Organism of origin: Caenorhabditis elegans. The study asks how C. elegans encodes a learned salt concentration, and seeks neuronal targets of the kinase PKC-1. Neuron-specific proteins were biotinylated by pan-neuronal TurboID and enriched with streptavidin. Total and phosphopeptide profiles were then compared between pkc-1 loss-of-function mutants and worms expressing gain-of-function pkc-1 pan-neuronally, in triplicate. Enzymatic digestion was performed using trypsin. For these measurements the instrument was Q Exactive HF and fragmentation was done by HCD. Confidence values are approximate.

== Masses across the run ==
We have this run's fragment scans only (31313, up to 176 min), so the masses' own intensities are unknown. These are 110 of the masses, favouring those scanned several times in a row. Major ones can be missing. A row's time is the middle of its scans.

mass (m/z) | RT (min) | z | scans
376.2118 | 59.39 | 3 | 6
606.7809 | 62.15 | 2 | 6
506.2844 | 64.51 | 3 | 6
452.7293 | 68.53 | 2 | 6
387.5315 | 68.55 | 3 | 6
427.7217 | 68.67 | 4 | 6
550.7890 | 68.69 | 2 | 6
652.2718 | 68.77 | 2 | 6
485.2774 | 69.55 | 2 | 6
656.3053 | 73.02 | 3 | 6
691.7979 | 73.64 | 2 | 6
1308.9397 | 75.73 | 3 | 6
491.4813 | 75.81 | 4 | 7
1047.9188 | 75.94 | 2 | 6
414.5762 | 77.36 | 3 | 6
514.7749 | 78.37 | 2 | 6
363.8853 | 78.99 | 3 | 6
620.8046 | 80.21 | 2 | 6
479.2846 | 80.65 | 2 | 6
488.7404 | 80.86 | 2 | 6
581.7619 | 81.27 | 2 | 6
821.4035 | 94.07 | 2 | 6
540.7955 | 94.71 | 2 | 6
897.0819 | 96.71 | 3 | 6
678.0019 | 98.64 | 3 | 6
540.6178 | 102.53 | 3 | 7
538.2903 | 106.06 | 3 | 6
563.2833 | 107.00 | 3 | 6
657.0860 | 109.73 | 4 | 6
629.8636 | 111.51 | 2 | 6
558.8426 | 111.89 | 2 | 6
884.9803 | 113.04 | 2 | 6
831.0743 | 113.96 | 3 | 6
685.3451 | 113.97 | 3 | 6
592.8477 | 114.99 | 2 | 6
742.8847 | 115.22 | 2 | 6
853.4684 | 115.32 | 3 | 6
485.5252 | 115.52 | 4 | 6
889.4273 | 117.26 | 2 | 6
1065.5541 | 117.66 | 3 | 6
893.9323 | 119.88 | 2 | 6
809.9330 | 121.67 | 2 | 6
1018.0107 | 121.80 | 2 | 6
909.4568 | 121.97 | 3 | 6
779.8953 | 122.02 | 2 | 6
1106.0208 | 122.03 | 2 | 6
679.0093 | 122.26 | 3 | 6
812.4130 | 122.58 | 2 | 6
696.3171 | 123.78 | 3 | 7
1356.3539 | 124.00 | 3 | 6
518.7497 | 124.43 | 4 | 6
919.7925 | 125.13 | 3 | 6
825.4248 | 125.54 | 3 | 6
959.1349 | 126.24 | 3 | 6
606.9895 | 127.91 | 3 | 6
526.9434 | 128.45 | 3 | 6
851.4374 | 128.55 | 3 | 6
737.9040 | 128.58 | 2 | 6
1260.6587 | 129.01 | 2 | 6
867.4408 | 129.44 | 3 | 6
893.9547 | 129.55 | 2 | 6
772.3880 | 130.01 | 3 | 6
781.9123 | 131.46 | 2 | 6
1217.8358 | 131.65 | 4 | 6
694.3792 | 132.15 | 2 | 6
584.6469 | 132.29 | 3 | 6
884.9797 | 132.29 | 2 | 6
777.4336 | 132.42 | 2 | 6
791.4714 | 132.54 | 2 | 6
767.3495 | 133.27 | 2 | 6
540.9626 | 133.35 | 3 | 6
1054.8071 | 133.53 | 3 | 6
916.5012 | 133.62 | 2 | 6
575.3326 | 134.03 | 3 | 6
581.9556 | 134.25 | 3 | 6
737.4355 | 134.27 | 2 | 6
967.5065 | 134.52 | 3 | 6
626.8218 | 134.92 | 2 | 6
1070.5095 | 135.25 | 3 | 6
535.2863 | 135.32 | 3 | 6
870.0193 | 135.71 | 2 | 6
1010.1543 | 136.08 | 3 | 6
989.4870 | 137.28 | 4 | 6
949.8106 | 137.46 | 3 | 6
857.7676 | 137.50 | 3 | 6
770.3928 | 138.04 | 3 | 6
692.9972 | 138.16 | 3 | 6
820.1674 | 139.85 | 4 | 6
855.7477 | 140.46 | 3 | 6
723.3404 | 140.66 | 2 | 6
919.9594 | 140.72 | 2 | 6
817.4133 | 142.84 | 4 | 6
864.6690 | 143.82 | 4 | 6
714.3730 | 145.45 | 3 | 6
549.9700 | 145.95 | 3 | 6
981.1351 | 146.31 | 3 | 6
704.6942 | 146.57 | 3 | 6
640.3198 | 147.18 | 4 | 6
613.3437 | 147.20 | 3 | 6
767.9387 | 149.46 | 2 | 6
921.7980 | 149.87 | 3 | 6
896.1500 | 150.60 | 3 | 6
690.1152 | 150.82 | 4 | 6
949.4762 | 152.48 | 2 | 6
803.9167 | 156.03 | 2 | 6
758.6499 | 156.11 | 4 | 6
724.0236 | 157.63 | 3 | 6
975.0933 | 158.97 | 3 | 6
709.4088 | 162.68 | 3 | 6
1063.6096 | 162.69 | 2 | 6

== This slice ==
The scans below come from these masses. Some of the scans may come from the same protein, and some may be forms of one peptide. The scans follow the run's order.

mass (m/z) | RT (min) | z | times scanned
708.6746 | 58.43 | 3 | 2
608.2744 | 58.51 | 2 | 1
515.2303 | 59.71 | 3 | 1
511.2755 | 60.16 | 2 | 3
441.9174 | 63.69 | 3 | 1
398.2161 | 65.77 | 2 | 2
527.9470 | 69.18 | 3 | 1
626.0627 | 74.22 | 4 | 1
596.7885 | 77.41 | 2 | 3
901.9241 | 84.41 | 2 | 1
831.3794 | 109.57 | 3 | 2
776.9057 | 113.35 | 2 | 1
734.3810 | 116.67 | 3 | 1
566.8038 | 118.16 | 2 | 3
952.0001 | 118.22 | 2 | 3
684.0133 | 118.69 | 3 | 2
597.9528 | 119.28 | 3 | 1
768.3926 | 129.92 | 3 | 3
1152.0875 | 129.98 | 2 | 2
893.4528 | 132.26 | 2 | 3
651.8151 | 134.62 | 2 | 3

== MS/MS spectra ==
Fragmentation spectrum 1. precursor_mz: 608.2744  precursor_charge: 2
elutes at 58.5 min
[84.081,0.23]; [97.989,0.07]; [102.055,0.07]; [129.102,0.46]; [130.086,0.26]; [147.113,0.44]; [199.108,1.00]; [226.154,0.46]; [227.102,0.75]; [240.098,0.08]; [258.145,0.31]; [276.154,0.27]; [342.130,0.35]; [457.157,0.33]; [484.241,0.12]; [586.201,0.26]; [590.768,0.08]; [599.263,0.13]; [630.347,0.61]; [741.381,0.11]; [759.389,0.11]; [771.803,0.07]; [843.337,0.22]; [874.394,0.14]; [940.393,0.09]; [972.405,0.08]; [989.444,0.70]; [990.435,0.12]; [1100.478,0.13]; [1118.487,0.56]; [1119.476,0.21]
Sequences that fit:
- PEDDEPKEEK (99%)
Fragment matches:
- 147.113: y1
- 276.154: y2
- 630.347: y5
- 759.389: y6
- 989.444: y8
- 1118.487: y9
- 227.102: b2
- 342.130: b3
- 457.157: b4
- 586.201: b5
- 940.393: b8
- 129.102: y1-H2O
- 130.086: y1-NH3
- 258.145: y2-H2O
- 741.381: y6-H2O
- 1100.478: y9-H2O
- 199.108: a2
- 599.263: precursor-H2O++
- 226.154: int. PK
- 484.241: int. EPKE
- 84.081: imm. K-NH3
- 102.055: imm. E

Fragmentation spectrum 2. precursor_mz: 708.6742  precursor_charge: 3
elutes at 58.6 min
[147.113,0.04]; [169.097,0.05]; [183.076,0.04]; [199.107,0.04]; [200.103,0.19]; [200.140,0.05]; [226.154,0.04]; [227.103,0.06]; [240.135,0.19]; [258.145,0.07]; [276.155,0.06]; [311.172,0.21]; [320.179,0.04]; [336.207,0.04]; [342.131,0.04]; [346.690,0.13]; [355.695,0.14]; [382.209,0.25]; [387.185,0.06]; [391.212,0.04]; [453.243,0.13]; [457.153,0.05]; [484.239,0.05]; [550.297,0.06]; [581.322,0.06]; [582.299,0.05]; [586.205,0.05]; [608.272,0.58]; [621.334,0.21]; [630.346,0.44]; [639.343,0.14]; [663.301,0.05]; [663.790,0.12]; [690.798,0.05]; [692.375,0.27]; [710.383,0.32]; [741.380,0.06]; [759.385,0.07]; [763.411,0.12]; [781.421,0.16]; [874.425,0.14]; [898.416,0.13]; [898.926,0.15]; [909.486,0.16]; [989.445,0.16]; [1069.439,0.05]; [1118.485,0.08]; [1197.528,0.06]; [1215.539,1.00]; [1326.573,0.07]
Relative to scan 1, the neutral mass is about 908.47 Da heavier. Shared peaks include scan 1's y1, y2, y5, y6, y8 and y9.
Sequences that fit:
- EAKPAAAAAQPEDDEPKEEK (99%)
Fragment matches:
- 147.113: y1
- 276.155: y2
- 630.346: y5
- 759.385: y6
- 874.425: y7
- 989.445: y8
- 1118.485: y9
- 1215.539: y10
- 608.272: y10++
- 898.416: y17++
- 639.343: b7
- 320.179: b7++
- 710.383: b8
- 355.695: b8++
- 781.421: b9
- 391.212: b9++
- 909.486: b10
- 258.145: y2-H2O
- 387.185: y3-H2O
- 741.380: y6-H2O
- 1197.528: y10-H2O
- 1326.573: y11-NH3
- 663.301: y11-H2O++
- 663.790: y11-NH3++
- 183.076: b2-H2O
- 311.172: b3-H2O
- 240.135: b5-H2O++
- 550.297: b6-H2O
- 621.334: b7-H2O
- 692.375: b8-H2O
- 346.690: b8-H2O++
- 763.411: b9-H2O
- 382.209: b9-H2O++
- 169.097: int. PA
- 199.107: int. PE-CO
- 200.103: int. AQ
- 200.140: int. AK
- 226.154: int. KP
- 227.103: int. PE
- 342.131: int. PED
- 453.243: int. PAAAAA
- 457.153: int. PEDD
- 484.239: int. EPKE
- 898.926: y17++ isotope

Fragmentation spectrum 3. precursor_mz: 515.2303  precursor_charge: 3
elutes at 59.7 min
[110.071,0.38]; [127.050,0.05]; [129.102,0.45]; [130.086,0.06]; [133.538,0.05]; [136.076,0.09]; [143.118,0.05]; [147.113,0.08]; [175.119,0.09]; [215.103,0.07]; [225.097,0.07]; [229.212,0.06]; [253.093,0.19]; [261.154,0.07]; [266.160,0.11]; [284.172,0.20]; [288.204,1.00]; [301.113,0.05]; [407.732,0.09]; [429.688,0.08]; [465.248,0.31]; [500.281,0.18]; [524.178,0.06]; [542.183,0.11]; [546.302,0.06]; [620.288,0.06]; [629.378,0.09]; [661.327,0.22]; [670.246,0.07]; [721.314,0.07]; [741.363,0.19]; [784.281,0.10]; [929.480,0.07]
Sequences that fit:
- DHSDSAGNVDYVHK (99%)
Fragment matches:
- 147.113: y1
- 284.172: y2
- 546.302: y4
- 661.327: y5
- 253.093: b2
- 127.050: b2++
- 542.183: b5
- 670.246: b7
- 784.281: b8
- 129.102: y1-H2O
- 130.086: y1-NH3
- 266.160: y2-H2O
- 524.178: b5-H2O
- 225.097: a2
- 110.071: imm. H
- 136.076: imm. Y

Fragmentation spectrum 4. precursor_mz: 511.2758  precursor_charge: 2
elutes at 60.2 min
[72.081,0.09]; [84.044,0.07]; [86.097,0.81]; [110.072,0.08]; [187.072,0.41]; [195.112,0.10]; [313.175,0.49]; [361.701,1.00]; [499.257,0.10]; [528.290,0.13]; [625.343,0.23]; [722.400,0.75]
Sequences that fit:
- EGIPPPQQR (99%)
Fragment matches:
- 528.290: y4
- 625.343: y5
- 313.175: y5++
- 722.400: y6
- 361.701: y6++
- 187.072: b2
- 195.112: int. PP
- 84.044: imm. E-H2O
- 86.097: imm. L/I

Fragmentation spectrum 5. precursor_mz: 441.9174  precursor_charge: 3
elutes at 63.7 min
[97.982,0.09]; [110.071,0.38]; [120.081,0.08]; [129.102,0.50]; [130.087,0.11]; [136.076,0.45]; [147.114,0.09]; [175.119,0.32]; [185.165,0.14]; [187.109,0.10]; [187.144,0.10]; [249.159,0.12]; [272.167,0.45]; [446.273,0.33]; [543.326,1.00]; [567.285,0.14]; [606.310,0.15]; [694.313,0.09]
Sequences that fit:
- KHEATITPSAIR (90%)
Fragment matches:
- 175.119: y1
- 446.273: y4
- 543.326: y5
- 272.167: y5++
- 567.285: b5
- 110.071: imm. H

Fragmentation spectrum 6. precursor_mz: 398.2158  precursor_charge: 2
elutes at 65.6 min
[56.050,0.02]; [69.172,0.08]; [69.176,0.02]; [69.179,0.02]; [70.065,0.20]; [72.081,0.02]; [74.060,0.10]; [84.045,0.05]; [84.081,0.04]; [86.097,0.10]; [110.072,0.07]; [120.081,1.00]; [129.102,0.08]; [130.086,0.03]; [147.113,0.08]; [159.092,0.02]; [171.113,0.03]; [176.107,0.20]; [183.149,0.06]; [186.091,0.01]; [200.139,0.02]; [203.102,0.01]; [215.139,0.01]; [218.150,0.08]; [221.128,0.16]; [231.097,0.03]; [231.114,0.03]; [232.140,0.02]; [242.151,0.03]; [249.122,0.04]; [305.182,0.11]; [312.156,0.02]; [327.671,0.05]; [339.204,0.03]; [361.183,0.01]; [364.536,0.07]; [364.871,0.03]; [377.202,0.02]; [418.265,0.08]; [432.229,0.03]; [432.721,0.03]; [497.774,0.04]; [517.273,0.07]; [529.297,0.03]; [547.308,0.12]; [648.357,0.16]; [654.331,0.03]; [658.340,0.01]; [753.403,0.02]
Sequences that fit:
- FTELSAK (99%)
Fragment matches:
- 147.113: y1
- 218.150: y2
- 305.182: y3
- 418.265: y4
- 547.308: y5
- 648.357: y6
- 249.122: b2
- 129.102: y1-H2O
- 130.086: y1-NH3
- 200.139: y2-H2O
- 529.297: y5-H2O
- 231.114: b2-H2O
- 221.128: a2
- 203.102: int. TE-CO
- 231.097: int. TE
- 74.060: imm. T
- 84.045: imm. E-H2O
- 84.081: imm. K-NH3
- 86.097: imm. L/I
- 120.081: imm. F
Likely also present: TPIQVHGVEGR, 3+, precursor 398.22. Ions: y2 232.140, y3 361.183, y5 517.273, y6 654.331, y7 753.403

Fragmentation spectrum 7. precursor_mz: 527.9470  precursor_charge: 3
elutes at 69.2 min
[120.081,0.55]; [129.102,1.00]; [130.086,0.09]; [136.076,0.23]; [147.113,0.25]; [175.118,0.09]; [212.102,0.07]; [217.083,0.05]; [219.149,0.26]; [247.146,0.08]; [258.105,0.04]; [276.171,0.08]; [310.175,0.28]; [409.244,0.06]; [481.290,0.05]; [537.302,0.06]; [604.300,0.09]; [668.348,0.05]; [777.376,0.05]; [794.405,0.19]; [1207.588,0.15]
Sequences that fit:
- VFKPNTTQEQVYK (99%)
Fragment matches:
- 147.113: y1
- 310.175: y2
- 409.244: y3
- 537.302: y4
- 794.405: y6
- 1207.588: y10
- 604.300: y10++
- 668.348: y11++
- 247.146: b2
- 129.102: y1-H2O
- 130.086: y1-NH3
- 777.376: y6-NH3
- 219.149: a2
- 212.102: int. PN
- 276.171: int. FK
- 120.081: imm. F
- 136.076: imm. Y

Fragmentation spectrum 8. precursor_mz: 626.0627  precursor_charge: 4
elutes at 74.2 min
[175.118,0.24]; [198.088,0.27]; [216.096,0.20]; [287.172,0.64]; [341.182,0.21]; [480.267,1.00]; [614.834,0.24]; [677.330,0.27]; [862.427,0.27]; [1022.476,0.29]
Sequences that fit:
- ASGVASPSGTSFHSPGLVSASHPAHR (60%)
- anything else (40%)
Fragment matches:
- 175.118: y1
- 480.267: y4
- 862.427: y8
- 614.834: y12++
- 216.096: b3
- 198.088: b3-H2O

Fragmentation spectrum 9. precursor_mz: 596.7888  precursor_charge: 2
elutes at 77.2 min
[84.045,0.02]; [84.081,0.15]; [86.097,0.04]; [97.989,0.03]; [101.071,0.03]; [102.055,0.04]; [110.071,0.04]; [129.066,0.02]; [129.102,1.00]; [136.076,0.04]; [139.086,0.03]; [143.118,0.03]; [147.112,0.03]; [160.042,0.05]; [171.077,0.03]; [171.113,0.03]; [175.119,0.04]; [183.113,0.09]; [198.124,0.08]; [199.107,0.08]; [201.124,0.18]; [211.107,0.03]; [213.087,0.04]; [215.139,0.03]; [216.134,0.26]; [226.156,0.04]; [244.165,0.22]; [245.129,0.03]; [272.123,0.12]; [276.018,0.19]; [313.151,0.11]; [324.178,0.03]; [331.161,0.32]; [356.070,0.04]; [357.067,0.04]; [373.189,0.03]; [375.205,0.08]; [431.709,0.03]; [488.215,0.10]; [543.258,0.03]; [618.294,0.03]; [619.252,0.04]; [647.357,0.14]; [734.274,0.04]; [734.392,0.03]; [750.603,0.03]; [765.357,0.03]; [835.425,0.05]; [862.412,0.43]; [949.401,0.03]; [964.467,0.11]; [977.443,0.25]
Sequences that fit:
- SKDPFQDMPK (99%)
Fragment matches:
- 147.112: y1
- 244.165: y2
- 375.205: y3
- 618.294: y5
- 765.357: y6
- 862.412: y7
- 431.709: y7++
- 977.443: y8
- 216.134: b2
- 331.161: b3
- 949.401: b8
- 129.102: y1-H2O
- 226.156: y2-H2O
- 198.124: b2-H2O
- 199.107: b2-NH3
- 313.151: b3-H2O
- 373.189: int. PFQ
- 488.215: int. DPFQ
- 619.252: int. PFQDM
- 84.045: imm. Q-NH3
- 84.081: imm. K-NH3
- 101.071: imm. Q

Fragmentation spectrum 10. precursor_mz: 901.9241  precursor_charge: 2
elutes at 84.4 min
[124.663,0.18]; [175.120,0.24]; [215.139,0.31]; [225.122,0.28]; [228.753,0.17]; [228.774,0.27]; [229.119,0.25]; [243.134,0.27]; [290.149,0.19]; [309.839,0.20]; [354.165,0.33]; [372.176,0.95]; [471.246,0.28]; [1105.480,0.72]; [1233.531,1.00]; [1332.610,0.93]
Sequences that fit:
- ELEVVQEDNQSLEDR (99%)
Fragment matches:
- 175.120: y1
- 290.149: y2
- 1105.480: y9
- 1233.531: y10
- 1332.610: y11
- 243.134: b2
- 372.176: b3
- 471.246: b4
- 225.122: b2-H2O
- 354.165: b3-H2O
- 215.139: a2
- 229.119: int. EV

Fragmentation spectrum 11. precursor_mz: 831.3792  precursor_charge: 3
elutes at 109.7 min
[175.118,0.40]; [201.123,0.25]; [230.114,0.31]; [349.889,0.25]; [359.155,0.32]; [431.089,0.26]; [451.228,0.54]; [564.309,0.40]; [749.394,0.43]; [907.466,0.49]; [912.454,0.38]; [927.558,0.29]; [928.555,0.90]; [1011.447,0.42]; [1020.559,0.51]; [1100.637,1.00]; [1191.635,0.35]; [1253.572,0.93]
Sequences that fit:
- SAAELGELHDESPDEYNAIFER (90%)
Fragment matches:
- 175.118: y1
- 451.228: y3
- 564.309: y4
- 749.394: y6
- 912.454: y7
- 1253.572: y10
- 230.114: b3
- 359.155: b4

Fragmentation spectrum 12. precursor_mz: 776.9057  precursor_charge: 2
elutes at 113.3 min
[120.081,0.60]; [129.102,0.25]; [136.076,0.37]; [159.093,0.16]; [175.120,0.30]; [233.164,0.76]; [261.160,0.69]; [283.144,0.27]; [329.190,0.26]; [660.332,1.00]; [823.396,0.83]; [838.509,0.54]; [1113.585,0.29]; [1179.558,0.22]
Sequences that fit:
- LFIDQIYPTATDR (90%)
Fragment matches:
- 175.120: y1
- 660.332: y6
- 823.396: y7
- 1179.558: y10
- 261.160: b2
- 233.164: a2
- 120.081: imm. F
- 136.076: imm. Y

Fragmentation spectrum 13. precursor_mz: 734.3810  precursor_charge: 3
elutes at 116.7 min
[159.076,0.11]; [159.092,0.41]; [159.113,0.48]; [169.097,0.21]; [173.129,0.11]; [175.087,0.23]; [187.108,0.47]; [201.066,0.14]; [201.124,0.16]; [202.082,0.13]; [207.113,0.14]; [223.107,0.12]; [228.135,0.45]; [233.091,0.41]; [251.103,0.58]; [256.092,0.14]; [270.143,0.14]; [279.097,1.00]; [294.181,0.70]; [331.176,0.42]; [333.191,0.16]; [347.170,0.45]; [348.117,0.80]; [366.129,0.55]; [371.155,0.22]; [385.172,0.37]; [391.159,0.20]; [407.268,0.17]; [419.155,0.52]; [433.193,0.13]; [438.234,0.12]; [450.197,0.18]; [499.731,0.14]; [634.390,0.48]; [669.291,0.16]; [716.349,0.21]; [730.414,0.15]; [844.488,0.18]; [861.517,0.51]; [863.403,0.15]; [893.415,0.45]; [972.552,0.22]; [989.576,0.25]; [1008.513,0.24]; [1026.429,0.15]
Sequences that fit:
- VSPGTDKYNSYQQVVQLFK (90%)
Fragment matches:
- 294.181: y2
- 407.268: y3
- 634.390: y5
- 861.517: y7
- 989.576: y8
- 187.108: b2
- 844.488: y7-NH3
- 972.552: y8-NH3
- 169.097: b2-H2O
- 159.113: a2
- 371.155: int. PGTD

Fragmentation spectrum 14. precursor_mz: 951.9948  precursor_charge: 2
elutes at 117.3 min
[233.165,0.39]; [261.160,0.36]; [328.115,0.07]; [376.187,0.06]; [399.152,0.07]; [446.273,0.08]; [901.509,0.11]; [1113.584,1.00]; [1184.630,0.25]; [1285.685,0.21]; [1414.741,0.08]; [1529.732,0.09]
Sequences that fit:
- IFIDETAPDNVLEVTAR (99%)
Fragment matches:
- 446.273: y4
- 901.509: y8
- 1113.584: y10
- 1184.630: y11
- 1285.685: y12
- 1414.741: y13
- 1529.732: y14
- 261.160: b2
- 233.165: a2
- 376.187: int. FID

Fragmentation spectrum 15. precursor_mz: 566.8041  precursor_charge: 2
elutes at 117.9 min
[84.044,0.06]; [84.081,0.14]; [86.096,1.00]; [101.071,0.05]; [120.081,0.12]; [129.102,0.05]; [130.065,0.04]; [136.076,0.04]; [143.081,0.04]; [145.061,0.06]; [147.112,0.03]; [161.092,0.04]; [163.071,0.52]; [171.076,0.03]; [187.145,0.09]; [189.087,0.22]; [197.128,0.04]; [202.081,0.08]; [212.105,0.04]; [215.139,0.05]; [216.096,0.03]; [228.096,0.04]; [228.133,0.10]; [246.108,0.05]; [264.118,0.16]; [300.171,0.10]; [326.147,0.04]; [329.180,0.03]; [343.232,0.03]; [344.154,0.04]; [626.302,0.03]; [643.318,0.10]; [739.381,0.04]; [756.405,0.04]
Sequences that fit: no peptide assigned

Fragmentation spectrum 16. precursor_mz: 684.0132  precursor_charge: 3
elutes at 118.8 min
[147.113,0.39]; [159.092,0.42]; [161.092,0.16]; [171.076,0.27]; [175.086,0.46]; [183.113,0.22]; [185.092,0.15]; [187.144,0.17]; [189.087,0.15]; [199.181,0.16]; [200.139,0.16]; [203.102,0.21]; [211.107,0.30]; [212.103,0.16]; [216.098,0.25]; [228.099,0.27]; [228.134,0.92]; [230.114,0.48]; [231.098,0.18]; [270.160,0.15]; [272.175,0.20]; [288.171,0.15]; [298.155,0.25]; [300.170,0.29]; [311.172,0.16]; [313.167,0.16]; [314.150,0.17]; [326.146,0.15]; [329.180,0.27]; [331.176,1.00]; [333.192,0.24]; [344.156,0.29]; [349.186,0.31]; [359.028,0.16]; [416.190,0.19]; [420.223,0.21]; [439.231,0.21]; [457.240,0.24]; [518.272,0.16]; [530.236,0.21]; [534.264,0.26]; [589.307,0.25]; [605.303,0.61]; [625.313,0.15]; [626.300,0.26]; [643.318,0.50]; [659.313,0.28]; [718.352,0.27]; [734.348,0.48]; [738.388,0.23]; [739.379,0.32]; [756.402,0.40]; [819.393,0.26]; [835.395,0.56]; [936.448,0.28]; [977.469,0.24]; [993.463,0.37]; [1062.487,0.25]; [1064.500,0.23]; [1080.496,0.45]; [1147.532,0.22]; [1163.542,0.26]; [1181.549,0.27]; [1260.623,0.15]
Sequences that fit: not identified

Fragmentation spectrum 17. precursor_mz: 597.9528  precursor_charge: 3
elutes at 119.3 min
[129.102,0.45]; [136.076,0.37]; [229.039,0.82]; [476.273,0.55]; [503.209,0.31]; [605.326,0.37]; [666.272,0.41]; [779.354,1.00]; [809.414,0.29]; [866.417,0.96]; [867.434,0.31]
Sequences that fit:
- KSGDDYLFGGFESLEK (90%)
Fragment matches:
- 476.273: y4
- 809.414: y7
- 866.417: y8
- 503.209: b5
- 666.272: b6
- 779.354: b7
- 129.102: y1-H2O
- 136.076: imm. Y

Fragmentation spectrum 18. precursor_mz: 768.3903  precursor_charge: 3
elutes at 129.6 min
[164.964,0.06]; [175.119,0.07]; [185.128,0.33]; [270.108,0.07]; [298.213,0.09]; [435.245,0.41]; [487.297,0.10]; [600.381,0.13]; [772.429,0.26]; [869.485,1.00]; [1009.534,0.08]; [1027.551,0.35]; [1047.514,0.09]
Sequences that fit:
- ALLAGFAGAC(cam)GGMVGTPGDLVNVR (90%)
Fragment matches:
- 175.119: y1
- 487.297: y4
- 600.381: y5
- 869.485: y8
- 435.245: y8++
- 1027.551: y10
- 185.128: b2
- 298.213: b3
- 772.429: b9
- 1009.534: y10-H2O
- 270.108: int. PGD

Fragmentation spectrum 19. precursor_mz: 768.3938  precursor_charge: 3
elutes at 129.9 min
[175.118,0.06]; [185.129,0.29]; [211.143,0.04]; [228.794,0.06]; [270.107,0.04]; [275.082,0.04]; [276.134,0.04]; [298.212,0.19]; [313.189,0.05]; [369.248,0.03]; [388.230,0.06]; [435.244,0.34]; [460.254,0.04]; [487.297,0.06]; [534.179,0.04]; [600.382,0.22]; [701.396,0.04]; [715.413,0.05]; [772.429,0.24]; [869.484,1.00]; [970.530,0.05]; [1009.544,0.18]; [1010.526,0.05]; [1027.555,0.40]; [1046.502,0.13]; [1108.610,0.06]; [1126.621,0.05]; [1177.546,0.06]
The same precursor as scan 18 and at about the same time. Shared peaks include that scan's b3, b9, y1, y4, y5, y8, y8++ and y10.
Sequences that fit:
- ALLAGFAGAC(cam)GGMVGTPGDLVNVR (99%)
Fragment matches:
- 175.118: y1
- 388.230: y3
- 487.297: y4
- 600.382: y5
- 715.413: y6
- 869.484: y8
- 435.244: y8++
- 970.530: y9
- 1027.555: y10
- 1126.621: y11
- 185.129: b2
- 298.212: b3
- 369.248: b4
- 701.396: b8
- 772.429: b9
- 1046.502: b12
- 1177.546: b13
- 1009.544: y10-H2O
- 1010.526: y10-NH3
- 1108.610: y11-H2O
- 270.107: int. PGD
- 275.082: int. C(cam)GG
- 276.134: int. AGF
- 313.189: int. VNV

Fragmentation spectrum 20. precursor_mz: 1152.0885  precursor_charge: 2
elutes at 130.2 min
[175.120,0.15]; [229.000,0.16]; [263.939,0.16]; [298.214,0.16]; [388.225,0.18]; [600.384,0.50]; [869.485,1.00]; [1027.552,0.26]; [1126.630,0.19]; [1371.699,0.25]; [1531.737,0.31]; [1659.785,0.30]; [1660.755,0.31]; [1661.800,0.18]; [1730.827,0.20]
Same neutral mass as scan 19, in a different charge state and at about the same time. The peaks in common include that scan's b3, y1, y3, y5, y8, y10 and y11.
Sequences that fit:
- ALLAGFAGAC(cam)GGMVGTPGDLVNVR (90%)
Fragment matches:
- 175.120: y1
- 388.225: y3
- 600.384: y5
- 869.485: y8
- 1027.552: y10
- 1126.630: y11
- 1371.699: y14
- 1659.785: y17
- 1730.827: y18
- 298.214: b3
- 1531.737: b17

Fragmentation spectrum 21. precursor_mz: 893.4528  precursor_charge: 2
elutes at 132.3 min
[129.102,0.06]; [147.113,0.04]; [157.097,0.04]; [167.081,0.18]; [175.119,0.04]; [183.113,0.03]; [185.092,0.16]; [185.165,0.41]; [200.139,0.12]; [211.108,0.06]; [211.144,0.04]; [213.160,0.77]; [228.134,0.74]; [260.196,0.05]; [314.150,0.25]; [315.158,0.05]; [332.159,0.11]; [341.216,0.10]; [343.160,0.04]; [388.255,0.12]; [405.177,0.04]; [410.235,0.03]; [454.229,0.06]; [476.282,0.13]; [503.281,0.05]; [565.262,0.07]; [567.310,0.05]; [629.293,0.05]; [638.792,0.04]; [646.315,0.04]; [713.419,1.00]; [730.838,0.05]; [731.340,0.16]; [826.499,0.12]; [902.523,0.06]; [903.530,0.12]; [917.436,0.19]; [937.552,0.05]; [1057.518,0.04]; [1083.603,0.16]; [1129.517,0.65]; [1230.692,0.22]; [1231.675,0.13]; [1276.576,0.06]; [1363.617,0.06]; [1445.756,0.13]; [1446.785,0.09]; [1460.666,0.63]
Sequences that fit:
- IVIPSFPDYYDLSTR (99%)
Fragment matches:
- 175.119: y1
- 476.282: y4
- 917.436: y7
- 1129.517: y9
- 565.262: y9++
- 1276.576: y10
- 638.792: y10++
- 1363.617: y11
- 1460.666: y12
- 730.838: y12++
- 213.160: b2
- 185.165: a2
- 314.150: int. PSF-H2O
- 332.159: int. PSF
Likely also present: LNISQFEQIPLDQLK, 2+, precursor 893.49. Ions: y1 147.113, b2 228.134, y2 260.196, b3 341.216, y3 388.255, y4 503.281, y6 713.419, y7 826.499, y9 1083.603, y12 1445.756

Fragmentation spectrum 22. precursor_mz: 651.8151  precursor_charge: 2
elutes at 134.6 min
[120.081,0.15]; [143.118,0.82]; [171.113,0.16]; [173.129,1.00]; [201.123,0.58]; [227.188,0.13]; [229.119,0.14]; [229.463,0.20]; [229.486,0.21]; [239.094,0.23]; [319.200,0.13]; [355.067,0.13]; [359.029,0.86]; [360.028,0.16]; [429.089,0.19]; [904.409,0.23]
Sequences that fit:
- GILDC(cam)FMFTAK (90%)
Fragment matches:
- 319.200: y3
- 904.409: y7
- 171.113: b2
- 201.123: y2-NH3
- 143.118: a2
- 120.081: imm. F

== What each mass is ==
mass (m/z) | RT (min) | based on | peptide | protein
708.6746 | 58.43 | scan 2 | EAKPAAAAAQPEDDEPKEEK | eef-1G
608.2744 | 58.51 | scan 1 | PEDDEPKEEK | eef-1G
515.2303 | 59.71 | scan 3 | DHSDSAGNVDYVHK | ifo-1
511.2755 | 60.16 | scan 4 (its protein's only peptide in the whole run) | EGIPPPQQR | ned-8 (rests on one peptide)
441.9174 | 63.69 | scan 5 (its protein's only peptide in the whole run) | KHEATITPSAIR | mrpl-38 (rests on one peptide)
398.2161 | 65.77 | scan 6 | FTELSAK | eef-1G
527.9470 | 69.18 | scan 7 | VFKPNTTQEQVYK | unc-116
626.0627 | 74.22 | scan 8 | ASGVASPSGTSFHSPGLVSASHPAHR (uncertain) | Dimethylglycine dehydrogenase, mitochondrial (A0A486WV52), if the peptide is right
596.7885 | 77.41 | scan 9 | SKDPFQDMPK | eef-1G
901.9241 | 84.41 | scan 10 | ELEVVQEDNQSLEDR | unc-116
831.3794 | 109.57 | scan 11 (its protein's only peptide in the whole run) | SAAELGELHDESPDEYNAIFER | rpa-1 (rests on one peptide)
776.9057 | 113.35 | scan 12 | LFIDQIYPTATDR | nep-17
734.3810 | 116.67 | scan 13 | VSPGTDKYNSYQQVVQLFK | nep-17
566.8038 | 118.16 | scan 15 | unknown | -
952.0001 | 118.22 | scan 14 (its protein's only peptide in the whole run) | IFIDETAPDNVLEVTAR | hecd-1 (rests on one peptide)
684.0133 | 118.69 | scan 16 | unknown | -
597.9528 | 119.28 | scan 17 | KSGDDYLFGGFESLEK | Dimethylglycine dehydrogenase, mitochondrial (A0A486WV52)
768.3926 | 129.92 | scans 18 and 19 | ALLAGFAGAC(cam)GGMVGTPGDLVNVR | slc-25a10
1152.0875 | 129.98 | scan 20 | ALLAGFAGAC(cam)GGMVGTPGDLVNVR | slc-25a10
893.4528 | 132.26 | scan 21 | IVIPSFPDYYDLSTR | ifo-1
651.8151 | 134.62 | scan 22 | GILDC(cam)FMFTAK | slc-25a10

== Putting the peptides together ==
- Scans 1, 2, 6 and 9: 4 peptides of Probable elongation factor 1-gamma (eef-1G, P54412). These scans cover residues 199-205 and 219-248 of its 398 residues.
- Scans 3 and 21: 2 peptides of Intermediate Filament Organize (ifo-1, Q20330). These scans cover residues 491-505 and 830-843 of its 1292 residues.
- Scans 7 and 10: 2 peptides of Kinesin heavy chain (unc-116, P34540). These scans cover residues 54-66 and 525-539 of its 815 residues.
- Scans 12 and 13: 2 peptides of Peptidase_M13_N domain-containing protein (nep-17, O45569). These scans cover residues 87-105 and 496-508 of its 1589 residues.
- Scans 18, 19, 20 and 22: 2 peptides of Mitochondrial dicarboxylate carrier (slc-25a10, G5EE96). These scans cover residues 103-126 and 237-247 of its 290 residues.